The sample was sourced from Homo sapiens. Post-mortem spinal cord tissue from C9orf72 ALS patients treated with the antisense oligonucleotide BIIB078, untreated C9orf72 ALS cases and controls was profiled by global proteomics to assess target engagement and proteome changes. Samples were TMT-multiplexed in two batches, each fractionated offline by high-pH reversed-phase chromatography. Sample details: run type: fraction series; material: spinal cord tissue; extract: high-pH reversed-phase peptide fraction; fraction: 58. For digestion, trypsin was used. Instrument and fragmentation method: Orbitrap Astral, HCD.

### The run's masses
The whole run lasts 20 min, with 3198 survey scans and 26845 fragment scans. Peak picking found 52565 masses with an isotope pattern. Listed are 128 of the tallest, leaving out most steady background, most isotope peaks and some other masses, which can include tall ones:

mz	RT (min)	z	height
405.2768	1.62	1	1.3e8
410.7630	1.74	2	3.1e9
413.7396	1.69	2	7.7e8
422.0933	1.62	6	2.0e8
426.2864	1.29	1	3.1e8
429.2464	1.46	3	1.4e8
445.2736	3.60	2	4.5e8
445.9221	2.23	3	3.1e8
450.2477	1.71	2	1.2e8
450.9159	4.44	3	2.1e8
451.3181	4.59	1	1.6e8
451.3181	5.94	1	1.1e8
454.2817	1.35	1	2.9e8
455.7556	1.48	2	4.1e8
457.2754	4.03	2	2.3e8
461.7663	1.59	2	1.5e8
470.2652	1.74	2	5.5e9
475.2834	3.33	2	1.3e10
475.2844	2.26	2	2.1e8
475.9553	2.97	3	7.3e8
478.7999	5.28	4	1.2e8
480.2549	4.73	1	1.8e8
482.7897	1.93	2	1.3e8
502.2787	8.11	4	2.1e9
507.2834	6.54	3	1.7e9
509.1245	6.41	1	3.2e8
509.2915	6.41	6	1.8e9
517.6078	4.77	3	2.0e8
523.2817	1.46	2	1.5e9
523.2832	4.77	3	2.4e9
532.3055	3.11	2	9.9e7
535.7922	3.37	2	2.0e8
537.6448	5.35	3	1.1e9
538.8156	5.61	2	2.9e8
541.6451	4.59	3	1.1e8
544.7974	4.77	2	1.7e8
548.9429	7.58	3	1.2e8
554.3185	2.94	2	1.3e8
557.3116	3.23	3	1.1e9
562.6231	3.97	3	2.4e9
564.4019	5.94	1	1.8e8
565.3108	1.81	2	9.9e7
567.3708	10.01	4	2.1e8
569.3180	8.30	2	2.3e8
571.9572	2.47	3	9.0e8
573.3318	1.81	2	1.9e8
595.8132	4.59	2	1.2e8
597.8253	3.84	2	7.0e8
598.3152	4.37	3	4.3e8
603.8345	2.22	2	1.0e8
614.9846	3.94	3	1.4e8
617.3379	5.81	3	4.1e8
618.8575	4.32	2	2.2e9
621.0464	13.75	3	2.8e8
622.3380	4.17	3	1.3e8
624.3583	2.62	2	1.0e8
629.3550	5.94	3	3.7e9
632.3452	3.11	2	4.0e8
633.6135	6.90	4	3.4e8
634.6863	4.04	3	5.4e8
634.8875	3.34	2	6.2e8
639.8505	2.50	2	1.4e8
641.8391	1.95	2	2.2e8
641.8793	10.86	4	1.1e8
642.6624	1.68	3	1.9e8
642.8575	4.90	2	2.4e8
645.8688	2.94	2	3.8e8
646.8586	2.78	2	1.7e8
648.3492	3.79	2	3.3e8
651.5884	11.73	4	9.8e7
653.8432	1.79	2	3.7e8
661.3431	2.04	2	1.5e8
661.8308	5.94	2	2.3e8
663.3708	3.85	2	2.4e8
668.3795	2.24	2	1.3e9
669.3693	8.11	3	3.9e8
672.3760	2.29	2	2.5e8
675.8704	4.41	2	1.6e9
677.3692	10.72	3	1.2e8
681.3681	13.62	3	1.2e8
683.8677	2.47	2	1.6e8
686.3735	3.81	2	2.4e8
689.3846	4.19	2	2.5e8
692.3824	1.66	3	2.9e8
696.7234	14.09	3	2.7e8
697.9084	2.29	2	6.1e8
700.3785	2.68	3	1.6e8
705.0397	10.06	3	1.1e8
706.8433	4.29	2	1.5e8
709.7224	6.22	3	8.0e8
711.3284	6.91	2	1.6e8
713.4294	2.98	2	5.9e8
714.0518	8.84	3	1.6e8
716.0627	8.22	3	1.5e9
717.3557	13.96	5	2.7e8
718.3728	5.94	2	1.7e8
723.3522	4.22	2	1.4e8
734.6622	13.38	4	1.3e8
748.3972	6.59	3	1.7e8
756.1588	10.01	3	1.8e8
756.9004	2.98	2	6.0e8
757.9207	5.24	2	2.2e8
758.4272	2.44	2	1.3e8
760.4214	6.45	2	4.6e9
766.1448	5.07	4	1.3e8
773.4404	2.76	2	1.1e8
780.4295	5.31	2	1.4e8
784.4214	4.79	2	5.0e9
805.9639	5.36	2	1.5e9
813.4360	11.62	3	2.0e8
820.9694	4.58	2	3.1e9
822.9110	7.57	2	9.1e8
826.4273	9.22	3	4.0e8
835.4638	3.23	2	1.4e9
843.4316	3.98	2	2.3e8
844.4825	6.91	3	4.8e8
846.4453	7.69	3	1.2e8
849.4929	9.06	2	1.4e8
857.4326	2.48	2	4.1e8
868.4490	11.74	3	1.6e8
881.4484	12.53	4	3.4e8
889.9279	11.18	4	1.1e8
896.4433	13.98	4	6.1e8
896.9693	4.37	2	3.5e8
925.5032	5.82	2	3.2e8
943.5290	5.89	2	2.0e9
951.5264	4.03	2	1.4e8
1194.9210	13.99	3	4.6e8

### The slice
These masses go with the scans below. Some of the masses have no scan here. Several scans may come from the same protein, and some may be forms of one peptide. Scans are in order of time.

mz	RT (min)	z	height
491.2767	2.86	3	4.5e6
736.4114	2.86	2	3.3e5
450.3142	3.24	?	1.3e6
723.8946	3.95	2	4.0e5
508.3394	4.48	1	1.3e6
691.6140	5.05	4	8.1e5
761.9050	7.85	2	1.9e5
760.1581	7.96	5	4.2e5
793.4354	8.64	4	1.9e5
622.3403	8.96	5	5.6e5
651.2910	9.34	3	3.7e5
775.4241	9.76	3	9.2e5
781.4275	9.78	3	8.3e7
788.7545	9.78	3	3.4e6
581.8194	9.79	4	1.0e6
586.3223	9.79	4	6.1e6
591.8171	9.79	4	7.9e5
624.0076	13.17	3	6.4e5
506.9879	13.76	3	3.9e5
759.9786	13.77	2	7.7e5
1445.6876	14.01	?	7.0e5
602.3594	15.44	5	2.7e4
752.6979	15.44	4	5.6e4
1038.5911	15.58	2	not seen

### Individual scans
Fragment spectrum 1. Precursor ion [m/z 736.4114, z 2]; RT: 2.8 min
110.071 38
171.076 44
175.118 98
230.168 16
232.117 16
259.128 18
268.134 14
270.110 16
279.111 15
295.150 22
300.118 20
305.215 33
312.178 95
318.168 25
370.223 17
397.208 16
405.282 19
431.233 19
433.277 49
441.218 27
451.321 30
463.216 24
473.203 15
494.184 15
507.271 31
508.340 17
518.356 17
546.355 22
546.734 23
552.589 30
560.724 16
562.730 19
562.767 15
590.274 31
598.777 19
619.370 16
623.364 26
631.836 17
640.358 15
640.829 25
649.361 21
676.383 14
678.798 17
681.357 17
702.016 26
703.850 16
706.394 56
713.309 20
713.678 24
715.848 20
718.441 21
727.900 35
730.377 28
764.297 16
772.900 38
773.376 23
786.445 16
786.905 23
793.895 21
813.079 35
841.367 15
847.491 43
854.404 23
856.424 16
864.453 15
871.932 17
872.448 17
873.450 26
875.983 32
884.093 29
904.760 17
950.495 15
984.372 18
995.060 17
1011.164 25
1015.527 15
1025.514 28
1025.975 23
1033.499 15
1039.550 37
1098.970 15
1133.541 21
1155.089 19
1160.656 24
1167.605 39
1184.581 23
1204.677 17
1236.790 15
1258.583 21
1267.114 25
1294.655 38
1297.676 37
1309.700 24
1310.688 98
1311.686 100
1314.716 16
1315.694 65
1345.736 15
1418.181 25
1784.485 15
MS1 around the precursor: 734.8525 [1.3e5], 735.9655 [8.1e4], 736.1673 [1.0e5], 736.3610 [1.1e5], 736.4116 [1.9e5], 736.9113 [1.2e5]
Peak labels: 175.118 y1 | 312.178 y2 | 441.218 y3 | 1039.550 y9 | 433.277 b1 | 546.355 b2 | 718.441 b4 | 847.491 b5 | 1160.656 b8 | 649.361 b9(2+) | 295.150 y2-NH3 | 640.358 b9-H2O(2+) | 405.282 a1 | 518.356 a2 | 727.900 p-NH3(2+) | 110.071 H immonium | 305.215 intact tag
Plausible peptides:
* [TMTpro]-QLTAELAEHR - 99%

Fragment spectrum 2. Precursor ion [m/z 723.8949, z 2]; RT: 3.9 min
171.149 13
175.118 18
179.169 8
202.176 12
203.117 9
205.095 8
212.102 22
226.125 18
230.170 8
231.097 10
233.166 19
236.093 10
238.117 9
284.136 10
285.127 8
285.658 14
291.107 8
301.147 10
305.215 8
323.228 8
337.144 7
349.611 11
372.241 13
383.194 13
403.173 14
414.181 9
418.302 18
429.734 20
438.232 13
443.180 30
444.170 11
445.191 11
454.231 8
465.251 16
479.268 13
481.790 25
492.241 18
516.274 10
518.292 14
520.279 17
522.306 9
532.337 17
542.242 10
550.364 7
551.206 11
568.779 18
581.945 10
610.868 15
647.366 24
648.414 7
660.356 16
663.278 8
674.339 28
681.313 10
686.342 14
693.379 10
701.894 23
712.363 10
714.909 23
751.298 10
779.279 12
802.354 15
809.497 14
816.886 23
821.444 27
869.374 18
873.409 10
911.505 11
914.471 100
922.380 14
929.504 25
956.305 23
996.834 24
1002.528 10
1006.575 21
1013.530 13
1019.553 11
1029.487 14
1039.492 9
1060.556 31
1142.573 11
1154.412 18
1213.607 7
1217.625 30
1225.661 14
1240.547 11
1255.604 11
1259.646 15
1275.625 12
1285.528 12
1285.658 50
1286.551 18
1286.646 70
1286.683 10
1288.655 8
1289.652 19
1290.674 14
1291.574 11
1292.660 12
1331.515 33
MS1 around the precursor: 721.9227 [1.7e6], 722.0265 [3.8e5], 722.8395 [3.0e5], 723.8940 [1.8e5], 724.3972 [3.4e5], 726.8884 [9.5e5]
Peak labels: 175.118 y1 | 518.292 y4 | 914.471 y8 | 1029.487 y9 | 418.302 b1 | 647.366 b3 | 929.504 b6 | 686.342 y6-NH3 | 911.505 b6-H2O | 305.215 intact tag
Plausible peptides:
* [TMTpro]-LDNPNALTER - 55%

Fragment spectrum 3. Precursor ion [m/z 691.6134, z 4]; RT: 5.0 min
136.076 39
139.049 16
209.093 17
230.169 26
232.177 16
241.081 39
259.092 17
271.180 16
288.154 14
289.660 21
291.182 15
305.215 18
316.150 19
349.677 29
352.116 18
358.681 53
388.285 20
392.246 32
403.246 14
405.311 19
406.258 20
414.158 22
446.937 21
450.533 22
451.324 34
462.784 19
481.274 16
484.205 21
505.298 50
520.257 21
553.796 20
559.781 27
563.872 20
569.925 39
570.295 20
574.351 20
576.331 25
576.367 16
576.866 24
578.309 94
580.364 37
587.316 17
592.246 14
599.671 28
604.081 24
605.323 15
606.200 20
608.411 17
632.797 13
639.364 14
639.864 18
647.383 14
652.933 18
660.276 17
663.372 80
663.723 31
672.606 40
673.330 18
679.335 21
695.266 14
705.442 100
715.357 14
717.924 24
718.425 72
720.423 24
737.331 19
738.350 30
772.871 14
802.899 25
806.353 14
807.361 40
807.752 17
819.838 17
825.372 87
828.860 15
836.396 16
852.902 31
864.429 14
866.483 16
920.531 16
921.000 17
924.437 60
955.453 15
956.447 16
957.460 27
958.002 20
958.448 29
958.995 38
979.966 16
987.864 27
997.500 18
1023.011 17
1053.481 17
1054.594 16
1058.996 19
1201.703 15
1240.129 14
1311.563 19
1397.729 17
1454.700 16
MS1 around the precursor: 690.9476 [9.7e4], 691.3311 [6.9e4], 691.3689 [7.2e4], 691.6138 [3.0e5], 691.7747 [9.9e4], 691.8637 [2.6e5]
Peak labels: 451.324 y1 | 580.364 y2 | 392.246 b1 | 578.309 b3 | 738.350 b4 | 825.372 b5 | 924.437 b6 | 1053.481 b7 | 1311.563 b9 | 576.367 y4-NH3(2+) | 807.361 b5-H2O | 305.215 intact tag | 576.866 y4-NH3(2+) M+1
Plausible peptides:
* [TMTpro]-SADC[Carbamidomethyl]SVEEEPWK[TMTpro]REK[TMTpro] selected as M+1 - 90%

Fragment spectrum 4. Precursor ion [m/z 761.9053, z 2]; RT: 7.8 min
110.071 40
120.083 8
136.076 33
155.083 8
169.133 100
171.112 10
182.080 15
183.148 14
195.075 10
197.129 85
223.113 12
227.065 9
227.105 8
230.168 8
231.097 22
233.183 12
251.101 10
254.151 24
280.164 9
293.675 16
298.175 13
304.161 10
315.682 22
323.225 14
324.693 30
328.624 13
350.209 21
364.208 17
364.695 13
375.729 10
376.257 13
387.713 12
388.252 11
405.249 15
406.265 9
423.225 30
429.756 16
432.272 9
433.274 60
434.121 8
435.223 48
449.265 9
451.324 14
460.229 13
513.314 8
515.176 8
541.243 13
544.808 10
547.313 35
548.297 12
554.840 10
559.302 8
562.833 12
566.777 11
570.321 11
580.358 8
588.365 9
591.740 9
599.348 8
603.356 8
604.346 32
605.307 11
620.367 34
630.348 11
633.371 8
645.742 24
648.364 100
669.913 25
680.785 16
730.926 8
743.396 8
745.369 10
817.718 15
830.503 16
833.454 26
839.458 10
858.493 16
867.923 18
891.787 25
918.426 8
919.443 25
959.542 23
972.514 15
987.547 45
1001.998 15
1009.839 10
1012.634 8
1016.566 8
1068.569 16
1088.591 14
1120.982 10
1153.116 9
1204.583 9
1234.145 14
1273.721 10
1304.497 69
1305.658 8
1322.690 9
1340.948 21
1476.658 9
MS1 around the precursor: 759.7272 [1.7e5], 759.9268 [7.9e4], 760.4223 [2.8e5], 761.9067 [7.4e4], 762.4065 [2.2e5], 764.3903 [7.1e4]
Peak labels: 182.080 y1 | 435.223 y4 | 433.274 b1 | 547.313 b2 | 648.364 b3 | 858.493 b5 | 987.547 b6 | 1088.591 b7 | 630.348 b3-H2O | 620.367 a3 | 830.503 a5 | 959.542 a6 | 254.151 int PVG | 280.164 int TPV-H2O | 298.175 int TPV | 136.076 Y immonium
Plausible peptides:
* [TMTpro]-QNTPLETPVGY - 99%

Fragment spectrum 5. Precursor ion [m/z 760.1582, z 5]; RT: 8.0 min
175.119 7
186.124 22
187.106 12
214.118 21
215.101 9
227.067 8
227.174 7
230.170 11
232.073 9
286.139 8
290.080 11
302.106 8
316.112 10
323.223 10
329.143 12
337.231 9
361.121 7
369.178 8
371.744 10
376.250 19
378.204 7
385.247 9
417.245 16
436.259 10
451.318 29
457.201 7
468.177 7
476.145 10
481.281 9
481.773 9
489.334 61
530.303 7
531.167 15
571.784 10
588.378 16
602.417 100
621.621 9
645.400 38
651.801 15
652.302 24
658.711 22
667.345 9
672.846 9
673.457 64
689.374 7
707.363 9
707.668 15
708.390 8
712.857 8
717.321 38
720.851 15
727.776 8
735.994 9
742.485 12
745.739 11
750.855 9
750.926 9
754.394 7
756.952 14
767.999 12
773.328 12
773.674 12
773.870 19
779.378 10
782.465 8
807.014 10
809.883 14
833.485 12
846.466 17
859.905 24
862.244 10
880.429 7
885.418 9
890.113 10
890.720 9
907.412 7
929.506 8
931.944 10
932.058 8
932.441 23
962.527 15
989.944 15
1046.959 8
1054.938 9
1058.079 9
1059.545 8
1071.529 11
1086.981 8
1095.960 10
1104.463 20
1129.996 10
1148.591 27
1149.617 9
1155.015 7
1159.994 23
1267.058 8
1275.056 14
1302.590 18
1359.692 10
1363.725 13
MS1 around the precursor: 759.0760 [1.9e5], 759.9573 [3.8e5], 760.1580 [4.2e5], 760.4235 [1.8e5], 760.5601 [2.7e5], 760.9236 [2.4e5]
Peak labels: 451.318 y1 | 588.378 y2 | 645.400 y3 | 1071.529 y6 | 571.784 y7(2+) | 1302.590 y8 | 651.801 y8(2+) | 717.321 y9(2+) | 773.870 y10(2+) | 859.905 y12(2+) | 621.621 y14(3+) | 1046.959 y16(2+) | 1104.463 y17(2+) | 1275.056 y20(2+) | 376.250 b1 | 489.334 b2 | 602.417 b3 | 673.457 b4 | 833.485 b5 | 962.527 b6 | 1148.591 b8 | 1095.960 y17-NH3(2+) | 1159.994 y18-NH3(2+) | 186.124 int VN-CO | 187.106 int DV-CO | 214.118 int VN | 215.101 int DV | 227.174 int LL | 232.073 int AC[Carbamidomethyl] | 286.139 int ADV | 290.080 int C[Carbamidomethyl]E | 316.112 int EAD | 329.143 int DVN | 457.201 int NVQD | 476.145 int C[Carbamidomethyl]EAD | 652.302 y8(2+) M+1
Plausible peptides:
* [TMTpro]-ALLAC[Carbamidomethyl]EADVNVQDDDGSTALMC[Carbamidomethyl]AC[Carbamidomethyl]EHGHK[TMTpro] selected as M+1 - 99%

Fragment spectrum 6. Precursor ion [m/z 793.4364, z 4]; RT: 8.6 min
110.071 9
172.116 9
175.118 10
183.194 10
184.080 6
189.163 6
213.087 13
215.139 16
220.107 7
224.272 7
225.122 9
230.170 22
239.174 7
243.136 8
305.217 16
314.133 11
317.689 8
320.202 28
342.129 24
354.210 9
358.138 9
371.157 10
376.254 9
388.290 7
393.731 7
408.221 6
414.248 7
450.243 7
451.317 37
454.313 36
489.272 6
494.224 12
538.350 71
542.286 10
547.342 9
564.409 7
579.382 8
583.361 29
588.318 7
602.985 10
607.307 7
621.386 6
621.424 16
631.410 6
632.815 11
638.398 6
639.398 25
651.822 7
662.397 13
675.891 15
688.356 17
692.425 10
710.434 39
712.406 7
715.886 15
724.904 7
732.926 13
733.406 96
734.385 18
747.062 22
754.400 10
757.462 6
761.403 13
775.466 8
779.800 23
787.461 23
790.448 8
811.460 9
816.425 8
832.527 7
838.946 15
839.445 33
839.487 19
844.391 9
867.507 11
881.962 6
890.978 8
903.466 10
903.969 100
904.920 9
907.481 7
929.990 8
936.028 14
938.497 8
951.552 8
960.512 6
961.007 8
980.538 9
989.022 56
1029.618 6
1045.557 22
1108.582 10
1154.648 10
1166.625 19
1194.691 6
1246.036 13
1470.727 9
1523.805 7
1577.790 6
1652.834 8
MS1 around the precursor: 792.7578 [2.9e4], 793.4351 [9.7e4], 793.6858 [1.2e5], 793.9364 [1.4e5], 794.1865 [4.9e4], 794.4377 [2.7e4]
Peak labels: 451.317 y1 | 538.350 y2 | 639.398 y3 | 320.202 y3(2+) | 710.434 y4 | 1194.691 y8 | 376.254 b1 | 454.313 b3(2+) | 583.361 b5(2+) | 675.891 b7(2+) | 733.406 b8(2+) | 839.445 b10(2+) | 903.969 b11(2+) | 960.512 b12(2+) | 989.022 b13(2+) | 1045.557 b14(2+) | 1166.625 b16(2+) | 621.386 y3-H2O | 692.425 y4-H2O | 724.904 b8-NH3(2+) | 213.087 int DP | 342.129 int PDE | 961.007 b12(2+) M+1
Plausible peptides:
* [TMTpro]-AVK[TMTpro]EEGQDPDEIGIELEATSK[TMTpro] - 99%

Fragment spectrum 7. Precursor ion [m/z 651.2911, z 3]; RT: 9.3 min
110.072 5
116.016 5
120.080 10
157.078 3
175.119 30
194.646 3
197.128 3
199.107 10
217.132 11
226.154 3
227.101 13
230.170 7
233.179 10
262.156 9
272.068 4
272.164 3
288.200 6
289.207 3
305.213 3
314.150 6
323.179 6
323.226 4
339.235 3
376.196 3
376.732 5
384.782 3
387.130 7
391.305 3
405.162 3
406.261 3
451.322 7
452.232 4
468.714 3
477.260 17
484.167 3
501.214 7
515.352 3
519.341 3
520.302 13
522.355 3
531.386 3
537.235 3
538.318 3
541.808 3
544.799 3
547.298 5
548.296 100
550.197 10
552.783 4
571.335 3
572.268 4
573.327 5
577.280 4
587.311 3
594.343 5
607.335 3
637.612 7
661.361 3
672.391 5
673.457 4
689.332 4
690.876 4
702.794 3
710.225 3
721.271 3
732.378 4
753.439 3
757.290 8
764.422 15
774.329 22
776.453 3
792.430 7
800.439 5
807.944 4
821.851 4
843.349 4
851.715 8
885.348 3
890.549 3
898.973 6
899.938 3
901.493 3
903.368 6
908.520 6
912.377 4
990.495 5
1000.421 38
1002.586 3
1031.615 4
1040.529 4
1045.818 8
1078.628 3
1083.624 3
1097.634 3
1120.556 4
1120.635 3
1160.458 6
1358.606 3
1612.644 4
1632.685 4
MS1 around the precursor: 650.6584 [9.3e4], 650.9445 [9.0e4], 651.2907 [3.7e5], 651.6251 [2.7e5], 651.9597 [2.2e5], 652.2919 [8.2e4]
Peak labels: 175.119 y1 | 774.329 y5 | 903.368 y6 | 1000.421 y7 | 1160.458 y8 | 702.794 y10(2+) | 477.260 b2 | 548.296 b3 | 792.430 b5 | 757.290 y5-NH3 | 885.348 y6-H2O | 520.302 a3 | 199.107 int PE-CO | 227.101 int PE | 405.162 int PFC[Carbamidomethyl] | 550.197 int PEC[Carbamidomethyl]Y | 120.080 F immonium | 305.213 intact tag
Plausible peptides:
* [TMTpro]-DGAPFC[Carbamidomethyl]PEC[Carbamidomethyl]YFER - 99%

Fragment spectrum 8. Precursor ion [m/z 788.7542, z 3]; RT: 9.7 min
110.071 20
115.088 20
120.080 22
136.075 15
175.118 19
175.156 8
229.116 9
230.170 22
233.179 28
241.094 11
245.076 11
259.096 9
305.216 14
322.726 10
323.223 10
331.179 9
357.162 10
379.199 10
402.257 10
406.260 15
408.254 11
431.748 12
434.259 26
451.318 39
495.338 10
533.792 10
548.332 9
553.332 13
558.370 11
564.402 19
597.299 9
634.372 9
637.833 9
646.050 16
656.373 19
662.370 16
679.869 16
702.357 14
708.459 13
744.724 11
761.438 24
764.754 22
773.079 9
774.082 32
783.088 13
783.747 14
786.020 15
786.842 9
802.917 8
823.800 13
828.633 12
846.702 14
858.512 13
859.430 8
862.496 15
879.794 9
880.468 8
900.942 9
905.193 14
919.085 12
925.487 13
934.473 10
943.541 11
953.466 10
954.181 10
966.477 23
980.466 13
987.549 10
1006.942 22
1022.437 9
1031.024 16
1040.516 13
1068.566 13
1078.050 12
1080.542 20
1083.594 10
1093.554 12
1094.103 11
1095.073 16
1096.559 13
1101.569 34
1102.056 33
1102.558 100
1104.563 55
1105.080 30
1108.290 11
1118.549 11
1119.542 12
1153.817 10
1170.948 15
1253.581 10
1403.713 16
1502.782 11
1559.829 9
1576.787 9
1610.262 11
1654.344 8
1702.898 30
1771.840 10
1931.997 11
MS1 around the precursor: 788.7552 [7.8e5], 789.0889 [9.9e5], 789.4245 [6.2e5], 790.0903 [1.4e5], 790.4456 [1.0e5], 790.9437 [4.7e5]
Peak labels: 451.318 y1 | 564.402 y2 | 708.459 y4 | 987.549 y6 | 637.833 y8(2+) | 1403.713 y9 | 702.357 y9(2+) | 1502.782 y10 | 1702.898 y12 | 434.259 b1 | 662.370 b3 | 761.438 b4 | 862.496 b5 | 943.541 b6-H2O | 406.260 a1 | 634.372 a3 | 783.088 p-NH3(3+) | 305.216 intact tag
Plausible peptides:
* [TMTpro]-EEVVTVETWQEGSLK[TMTpro] and a sodium ion in place of a proton (+21.982 Da), position not fixed by the fragments - 90%

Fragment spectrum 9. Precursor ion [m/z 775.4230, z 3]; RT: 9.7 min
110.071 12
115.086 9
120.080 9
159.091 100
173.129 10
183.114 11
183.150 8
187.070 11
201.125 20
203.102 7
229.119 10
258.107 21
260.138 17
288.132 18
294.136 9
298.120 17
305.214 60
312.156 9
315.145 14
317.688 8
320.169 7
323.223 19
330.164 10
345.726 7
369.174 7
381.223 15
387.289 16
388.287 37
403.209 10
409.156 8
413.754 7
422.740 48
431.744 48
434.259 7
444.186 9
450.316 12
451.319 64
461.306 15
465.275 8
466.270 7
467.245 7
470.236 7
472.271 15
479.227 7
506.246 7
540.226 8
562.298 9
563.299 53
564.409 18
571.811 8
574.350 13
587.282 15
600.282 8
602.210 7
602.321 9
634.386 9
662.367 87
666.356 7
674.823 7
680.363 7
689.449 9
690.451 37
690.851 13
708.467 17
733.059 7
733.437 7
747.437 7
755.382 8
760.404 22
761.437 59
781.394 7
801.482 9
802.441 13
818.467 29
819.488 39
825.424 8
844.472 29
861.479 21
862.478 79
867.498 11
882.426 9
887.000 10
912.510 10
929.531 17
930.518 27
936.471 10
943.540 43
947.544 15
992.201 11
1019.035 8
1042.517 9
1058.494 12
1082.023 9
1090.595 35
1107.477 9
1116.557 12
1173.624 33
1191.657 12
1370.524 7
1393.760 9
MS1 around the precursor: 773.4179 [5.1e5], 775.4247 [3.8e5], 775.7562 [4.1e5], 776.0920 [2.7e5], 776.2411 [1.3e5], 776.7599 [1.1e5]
Compared with scan 8, the neutral mass is about 39.99 Da lighter. Shared peaks include scan 8's b1, b3, b4, b5, y1 and y2. Moved by the same mass: scan 8's y6 to 947.544.
Peak labels: 451.319 y1 | 564.409 y2 | 690.451 y4 | 345.726 y4(2+) | 819.488 y5 | 947.544 y6 | 434.259 b1 | 563.299 b2 | 662.367 b3 | 761.437 b4 | 862.478 b5 | 1090.595 b7 | 1191.657 b8 | 801.482 y5-H2O | 929.531 y6-H2O | 930.518 y6-NH3 | 465.275 y6-H2O(2+) | 844.472 b5-H2O | 943.540 b6-H2O | 1173.624 b8-H2O | 733.437 a4 | 173.129 int VT-CO | 183.114 int S[Dehydrated]L | 187.070 int EG | 201.125 int VT | 229.119 int EV | 258.107 int QE | 260.138 int TW-CO | 288.132 int TW | 312.156 int TVE-H2O | 315.145 int WQ | 330.164 int TVE | 369.174 int EGS[Dehydrated]L | 444.186 int WQE | 159.091 W immonium | 305.214 intact tag
Plausible peptides:
* [TMTpro]-EEVVTVETWQEGS[Dehydrated]LK[TMTpro] - 80%
* [TMTpro]-EEVVTVETWQE[Dehydrated]GSLK[TMTpro] - 5%
The peaks do not settle the modification site.

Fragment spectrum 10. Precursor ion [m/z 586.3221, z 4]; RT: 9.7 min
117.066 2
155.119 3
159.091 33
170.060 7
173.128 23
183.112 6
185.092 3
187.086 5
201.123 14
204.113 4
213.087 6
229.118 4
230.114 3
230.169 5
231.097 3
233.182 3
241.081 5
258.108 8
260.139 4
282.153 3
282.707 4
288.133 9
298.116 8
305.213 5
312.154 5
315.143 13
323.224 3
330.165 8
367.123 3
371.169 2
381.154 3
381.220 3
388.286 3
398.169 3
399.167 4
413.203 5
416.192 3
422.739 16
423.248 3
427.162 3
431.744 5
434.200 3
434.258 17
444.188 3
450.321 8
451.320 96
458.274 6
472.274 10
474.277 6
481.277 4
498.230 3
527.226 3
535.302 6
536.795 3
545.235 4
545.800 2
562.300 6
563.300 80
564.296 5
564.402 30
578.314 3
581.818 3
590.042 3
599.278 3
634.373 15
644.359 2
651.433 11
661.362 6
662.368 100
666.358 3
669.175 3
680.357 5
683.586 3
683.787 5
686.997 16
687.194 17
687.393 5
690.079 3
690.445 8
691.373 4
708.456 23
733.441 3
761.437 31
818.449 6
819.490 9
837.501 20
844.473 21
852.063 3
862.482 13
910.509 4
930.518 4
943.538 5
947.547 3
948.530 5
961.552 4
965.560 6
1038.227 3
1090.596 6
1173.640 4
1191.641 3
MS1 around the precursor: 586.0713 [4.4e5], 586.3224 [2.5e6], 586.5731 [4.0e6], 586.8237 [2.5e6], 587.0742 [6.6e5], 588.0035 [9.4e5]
Against scan 8, the neutral mass is about 21.98 Da lighter. Recurring here: scan 8's b1, b3, b4, b5, y1, y2 and y4. Moved by the same mass, divided by the ion's charge: scan 8's y6 to 965.560, y9(2+) to 691.373.
Peak labels: 451.320 y1 | 564.402 y2 | 282.707 y2(2+) | 651.433 y3 | 708.456 y4 | 837.501 y5 | 965.560 y6 | 691.373 y9(2+) | 434.258 b1 | 563.300 b2 | 662.368 b3 | 761.437 b4 | 862.482 b5 | 961.552 b6 | 1090.596 b7 | 1191.641 b8 | 690.445 y4-H2O | 819.490 y5-H2O | 947.547 y6-H2O | 948.530 y6-NH3 | 474.277 y6-H2O(2+) | 644.359 b3-H2O | 844.473 b5-H2O | 943.538 b6-H2O | 1173.640 b8-H2O | 535.302 a2 | 634.373 a3 | 733.441 a4 | 581.818 p-H2O(4+) | 173.128 int VT-CO | 183.112 int VT-H2O | 201.123 int VT | 213.087 int ET-H2O | 229.118 int EV | 230.114 int QE-CO | 231.097 int ET | 258.108 int QE | 260.139 int TW-CO | 288.133 int TW | 312.154 int TVE-H2O | 315.143 int WQ | 330.165 int TVE | 416.192 int TWQ | 444.188 int WQE | 545.235 int ETWQ | 159.091 W immonium | 305.213 intact tag
Plausible peptides:
* [TMTpro]-EEVVTVETWQEGSLK[TMTpro] - 99%

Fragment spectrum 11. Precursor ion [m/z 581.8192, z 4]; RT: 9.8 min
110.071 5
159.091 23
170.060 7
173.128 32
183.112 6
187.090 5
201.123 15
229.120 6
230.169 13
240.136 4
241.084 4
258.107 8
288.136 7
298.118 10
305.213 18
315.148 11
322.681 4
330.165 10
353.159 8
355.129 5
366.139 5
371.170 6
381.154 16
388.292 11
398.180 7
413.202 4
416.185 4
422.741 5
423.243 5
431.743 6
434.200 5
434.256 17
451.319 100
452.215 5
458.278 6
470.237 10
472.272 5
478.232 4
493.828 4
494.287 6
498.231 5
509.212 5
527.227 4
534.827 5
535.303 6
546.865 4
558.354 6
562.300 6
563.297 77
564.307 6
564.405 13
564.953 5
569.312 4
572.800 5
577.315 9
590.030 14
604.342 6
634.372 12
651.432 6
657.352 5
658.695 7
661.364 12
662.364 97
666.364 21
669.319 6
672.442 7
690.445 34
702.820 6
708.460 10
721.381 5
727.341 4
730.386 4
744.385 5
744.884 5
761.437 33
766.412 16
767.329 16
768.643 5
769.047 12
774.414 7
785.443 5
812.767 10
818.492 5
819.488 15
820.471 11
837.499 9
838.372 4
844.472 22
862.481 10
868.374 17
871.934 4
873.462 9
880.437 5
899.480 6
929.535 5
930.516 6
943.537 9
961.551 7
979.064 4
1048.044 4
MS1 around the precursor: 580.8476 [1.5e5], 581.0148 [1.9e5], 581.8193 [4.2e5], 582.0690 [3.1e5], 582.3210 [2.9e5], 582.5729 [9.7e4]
Peak labels: none made
Plausible peptides: unassigned

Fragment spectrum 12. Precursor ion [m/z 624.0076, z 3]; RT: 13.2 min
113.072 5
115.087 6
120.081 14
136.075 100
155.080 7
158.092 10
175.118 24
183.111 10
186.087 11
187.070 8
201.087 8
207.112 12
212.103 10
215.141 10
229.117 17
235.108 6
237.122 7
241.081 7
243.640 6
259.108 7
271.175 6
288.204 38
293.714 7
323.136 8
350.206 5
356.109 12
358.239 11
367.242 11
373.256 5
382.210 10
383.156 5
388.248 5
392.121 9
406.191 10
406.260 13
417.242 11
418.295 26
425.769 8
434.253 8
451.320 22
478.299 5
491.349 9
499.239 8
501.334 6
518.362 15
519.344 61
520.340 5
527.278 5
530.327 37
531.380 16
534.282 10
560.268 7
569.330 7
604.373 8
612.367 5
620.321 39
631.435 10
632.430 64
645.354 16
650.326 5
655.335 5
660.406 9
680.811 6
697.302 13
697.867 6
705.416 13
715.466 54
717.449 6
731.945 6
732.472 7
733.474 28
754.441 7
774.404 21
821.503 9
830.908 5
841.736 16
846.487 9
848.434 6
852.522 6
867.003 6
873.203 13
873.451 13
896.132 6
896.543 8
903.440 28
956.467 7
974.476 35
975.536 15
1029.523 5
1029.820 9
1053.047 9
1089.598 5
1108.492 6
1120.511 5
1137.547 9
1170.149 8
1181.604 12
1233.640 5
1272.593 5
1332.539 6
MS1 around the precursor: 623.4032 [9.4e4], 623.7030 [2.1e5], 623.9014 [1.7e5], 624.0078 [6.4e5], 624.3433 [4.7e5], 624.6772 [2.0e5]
Peak labels: 175.118 y1 | 288.204 y2 | 417.242 y3 | 530.327 y4 | 645.354 y5 | 774.404 y6 | 903.440 y7 | 974.476 y8 | 1137.547 y9 | 406.260 b1 | 519.344 b2 | 632.430 b3 | 733.474 b4 | 896.543 b5 | 158.092 y1-NH3 | 271.175 y2-NH3 | 956.467 y8-H2O | 1120.511 y9-NH3 | 560.268 y9-H2O(2+) | 501.334 b2-H2O | 715.466 b4-H2O | 491.349 a2 | 201.087 int AE | 207.112 int YA-CO | 229.117 int DL | 235.108 int YA | 136.075 Y immonium
Plausible peptides:
* [TMTpro]-TILTYAEEDLELR - 99%

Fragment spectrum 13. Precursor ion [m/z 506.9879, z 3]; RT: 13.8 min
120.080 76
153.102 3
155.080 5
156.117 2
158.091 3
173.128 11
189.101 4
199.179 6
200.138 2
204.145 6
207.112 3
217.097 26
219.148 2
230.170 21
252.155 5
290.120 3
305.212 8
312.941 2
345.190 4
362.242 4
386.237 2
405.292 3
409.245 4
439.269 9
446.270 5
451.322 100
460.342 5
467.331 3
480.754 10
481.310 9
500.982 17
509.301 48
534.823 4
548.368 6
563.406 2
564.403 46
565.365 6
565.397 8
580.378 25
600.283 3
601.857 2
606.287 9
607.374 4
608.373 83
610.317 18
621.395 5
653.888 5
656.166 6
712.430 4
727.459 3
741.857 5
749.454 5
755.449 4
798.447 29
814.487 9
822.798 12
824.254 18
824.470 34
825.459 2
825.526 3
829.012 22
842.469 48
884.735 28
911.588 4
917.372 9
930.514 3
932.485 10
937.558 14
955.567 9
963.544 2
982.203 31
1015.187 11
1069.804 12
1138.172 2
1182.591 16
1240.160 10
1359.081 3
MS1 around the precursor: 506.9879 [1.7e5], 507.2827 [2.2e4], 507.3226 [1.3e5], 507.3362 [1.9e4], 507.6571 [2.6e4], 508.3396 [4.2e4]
Peak labels: 451.322 y1 | 564.403 y2 | 911.588 y5 | 362.242 b1 | 509.301 b2 | 608.373 b3 | 755.449 b4 | 842.469 b5 | 955.567 b6 | 824.470 b5-H2O | 937.558 b6-H2O | 481.310 a2 | 580.378 a3 | 500.982 p-H2O(3+) | 120.080 F immonium | 305.212 intact tag
Plausible peptides:
* [TMTpro]-GFVFSLIK[TMTpro] - 99%

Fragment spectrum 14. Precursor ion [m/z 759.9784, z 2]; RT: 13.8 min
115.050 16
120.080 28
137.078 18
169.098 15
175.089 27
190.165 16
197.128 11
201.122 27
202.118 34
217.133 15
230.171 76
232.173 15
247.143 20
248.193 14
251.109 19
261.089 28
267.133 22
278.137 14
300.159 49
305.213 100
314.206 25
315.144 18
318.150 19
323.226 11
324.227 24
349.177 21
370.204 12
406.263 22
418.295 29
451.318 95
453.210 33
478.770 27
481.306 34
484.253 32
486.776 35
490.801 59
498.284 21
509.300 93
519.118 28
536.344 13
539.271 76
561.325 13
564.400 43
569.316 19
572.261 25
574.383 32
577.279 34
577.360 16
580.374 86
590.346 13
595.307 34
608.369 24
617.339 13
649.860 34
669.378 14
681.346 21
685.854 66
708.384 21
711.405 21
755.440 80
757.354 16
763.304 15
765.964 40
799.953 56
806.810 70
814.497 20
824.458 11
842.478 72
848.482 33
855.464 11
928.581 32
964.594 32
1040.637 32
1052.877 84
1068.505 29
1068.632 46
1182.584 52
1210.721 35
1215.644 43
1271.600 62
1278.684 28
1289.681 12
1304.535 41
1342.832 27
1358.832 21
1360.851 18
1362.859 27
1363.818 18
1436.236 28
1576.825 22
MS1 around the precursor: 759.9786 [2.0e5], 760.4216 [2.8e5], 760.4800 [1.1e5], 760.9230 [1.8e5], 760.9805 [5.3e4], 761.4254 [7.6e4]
The same neutral mass as scan 13, in a different charge state and at about the same time. Shared peaks include that scan's b2, b3, b4, b5, y1 and y2.
Peak labels: 451.318 y1 | 564.400 y2 | 509.300 b2 | 608.369 b3 | 755.440 b4 | 842.478 b5 | 1068.632 b7 | 824.458 b5-H2O | 481.306 a2 | 580.374 a3 | 1040.637 a7 | 314.206 int SLI | 120.080 F immonium | 305.213 intact tag
Plausible peptides:
* [TMTpro]-GFVFSLIK[TMTpro] - 95%

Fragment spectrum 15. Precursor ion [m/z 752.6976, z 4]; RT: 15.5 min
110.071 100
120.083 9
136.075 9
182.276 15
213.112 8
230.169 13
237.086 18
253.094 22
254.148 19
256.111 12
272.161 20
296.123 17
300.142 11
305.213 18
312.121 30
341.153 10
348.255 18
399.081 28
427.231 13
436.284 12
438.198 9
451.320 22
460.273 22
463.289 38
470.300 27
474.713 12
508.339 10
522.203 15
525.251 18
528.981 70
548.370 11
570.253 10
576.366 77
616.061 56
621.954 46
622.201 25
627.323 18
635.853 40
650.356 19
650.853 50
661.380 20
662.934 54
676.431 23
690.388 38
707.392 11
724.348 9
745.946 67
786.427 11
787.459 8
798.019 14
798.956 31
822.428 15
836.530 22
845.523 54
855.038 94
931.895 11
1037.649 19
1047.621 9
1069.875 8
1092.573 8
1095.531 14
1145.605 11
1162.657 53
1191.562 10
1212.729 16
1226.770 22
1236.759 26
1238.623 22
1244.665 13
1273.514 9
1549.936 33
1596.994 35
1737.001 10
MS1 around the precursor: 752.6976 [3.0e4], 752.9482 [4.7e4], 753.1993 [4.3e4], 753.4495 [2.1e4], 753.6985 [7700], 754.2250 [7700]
Peak labels: 451.320 y1 | 662.934 y6(2+) | 855.038 y10(2+) | 616.061 y11(3+) | 1037.649 y13(2+) | 463.289 b2 | 576.366 b3 | 787.459 b5 | 1047.621 b7 | 1162.657 b8 | 650.356 b9(2+) | 798.956 b12(2+) | 1145.605 b8-NH3 | 348.255 a1 | 548.370 a3 | 272.161 int IAS | 724.348 int PNFLDH | 110.071 H immonium | 120.083 F immonium
Plausible peptides:
* [TMTpro]-ASLPNFLDHIIASVVENK[TMTpro]K[TMTpro] - 99%

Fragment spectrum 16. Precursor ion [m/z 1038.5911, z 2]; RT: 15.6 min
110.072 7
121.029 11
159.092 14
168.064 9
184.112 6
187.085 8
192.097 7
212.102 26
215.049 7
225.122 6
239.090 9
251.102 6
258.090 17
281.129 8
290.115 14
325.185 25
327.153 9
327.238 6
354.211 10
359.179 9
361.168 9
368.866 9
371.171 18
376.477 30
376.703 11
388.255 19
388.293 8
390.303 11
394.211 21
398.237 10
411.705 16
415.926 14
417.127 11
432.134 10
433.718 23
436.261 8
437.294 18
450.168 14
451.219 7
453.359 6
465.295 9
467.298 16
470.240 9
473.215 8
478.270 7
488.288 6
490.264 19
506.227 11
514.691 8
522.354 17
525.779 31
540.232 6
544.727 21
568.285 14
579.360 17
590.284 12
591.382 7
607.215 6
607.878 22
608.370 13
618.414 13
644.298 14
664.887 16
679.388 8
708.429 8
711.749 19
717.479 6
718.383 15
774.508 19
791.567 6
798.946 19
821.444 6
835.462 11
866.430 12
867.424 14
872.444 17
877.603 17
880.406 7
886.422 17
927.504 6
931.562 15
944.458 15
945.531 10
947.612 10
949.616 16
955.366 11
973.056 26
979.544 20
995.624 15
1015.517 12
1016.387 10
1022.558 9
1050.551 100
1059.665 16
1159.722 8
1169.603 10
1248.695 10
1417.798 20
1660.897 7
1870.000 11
Peak labels: none made
Plausible peptides: not identified

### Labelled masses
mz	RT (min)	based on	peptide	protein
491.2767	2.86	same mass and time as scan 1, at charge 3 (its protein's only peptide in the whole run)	[TMTpro]-QLTAELAEHR	PSD2 (rests on one peptide)
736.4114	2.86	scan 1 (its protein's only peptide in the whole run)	[TMTpro]-QLTAELAEHR	PSD2 (rests on one peptide)
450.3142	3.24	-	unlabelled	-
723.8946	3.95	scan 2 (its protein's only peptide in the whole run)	[TMTpro]-LDNPNALTER (uncertain)	KANK2, if the peptide is right (rests on one peptide)
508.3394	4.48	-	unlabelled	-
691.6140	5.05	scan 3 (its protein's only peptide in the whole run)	[TMTpro]-SADC[Carbamidomethyl]SVEEEPWK[TMTpro]REK[TMTpro] selected as M+1	SLC1A2 (rests on one peptide)
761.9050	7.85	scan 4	[TMTpro]-QNTPLETPVGY	DOCK7
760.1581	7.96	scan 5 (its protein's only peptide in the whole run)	[TMTpro]-ALLAC[Carbamidomethyl]EADVNVQDDDGSTALMC[Carbamidomethyl]AC[Carbamidomethyl]EHGHK[TMTpro] selected as M+1	KANK2 (rests on one peptide)
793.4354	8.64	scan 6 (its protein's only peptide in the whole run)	[TMTpro]-AVK[TMTpro]EEGQDPDEIGIELEATSK[TMTpro]	SAFB2 (rests on one peptide)
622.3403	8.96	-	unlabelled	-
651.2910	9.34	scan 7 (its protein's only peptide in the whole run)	[TMTpro]-DGAPFC[Carbamidomethyl]PEC[Carbamidomethyl]YFER	TGFB1I1 (rests on one peptide)
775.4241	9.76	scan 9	[TMTpro]-EEVVTVETWQEGS[Dehydrated]LK[TMTpro] (site uncertain)	GSTP1
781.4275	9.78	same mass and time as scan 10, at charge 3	[TMTpro]-EEVVTVETWQEGSLK[TMTpro]	GSTP1
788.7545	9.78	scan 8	[TMTpro]-EEVVTVETWQEGSLK[TMTpro] and a sodium ion in place of a proton (+21.982 Da), position not fixed by the fragments	GSTP1
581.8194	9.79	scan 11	unlabelled	-
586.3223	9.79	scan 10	[TMTpro]-EEVVTVETWQEGSLK[TMTpro]	GSTP1
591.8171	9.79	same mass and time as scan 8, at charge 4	[TMTpro]-EEVVTVETWQEGSLK[TMTpro] with a sodium ion in place of a proton (+21.982 Da); the site is not settled	GSTP1
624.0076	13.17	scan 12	[TMTpro]-TILTYAEEDLELR	DOCK7
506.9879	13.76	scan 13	[TMTpro]-GFVFSLIK[TMTpro]	DOCK7
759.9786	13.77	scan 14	[TMTpro]-GFVFSLIK[TMTpro]	DOCK7
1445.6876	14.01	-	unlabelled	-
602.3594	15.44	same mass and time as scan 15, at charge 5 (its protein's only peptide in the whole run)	[TMTpro]-ASLPNFLDHIIASVVENK[TMTpro]K[TMTpro]	KDM3B (rests on one peptide)
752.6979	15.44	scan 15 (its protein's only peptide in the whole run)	[TMTpro]-ASLPNFLDHIIASVVENK[TMTpro]K[TMTpro]	KDM3B (rests on one peptide)
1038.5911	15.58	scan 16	unlabelled	-

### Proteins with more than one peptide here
- Scans 4, 12, 13 and 14: 3 peptides of Dedicator of cytokinesis protein 7 (DOCK7, Q96N67). These scans cover residues 659-669, 1088-1095 and 1622-1634 of its 2140 residues.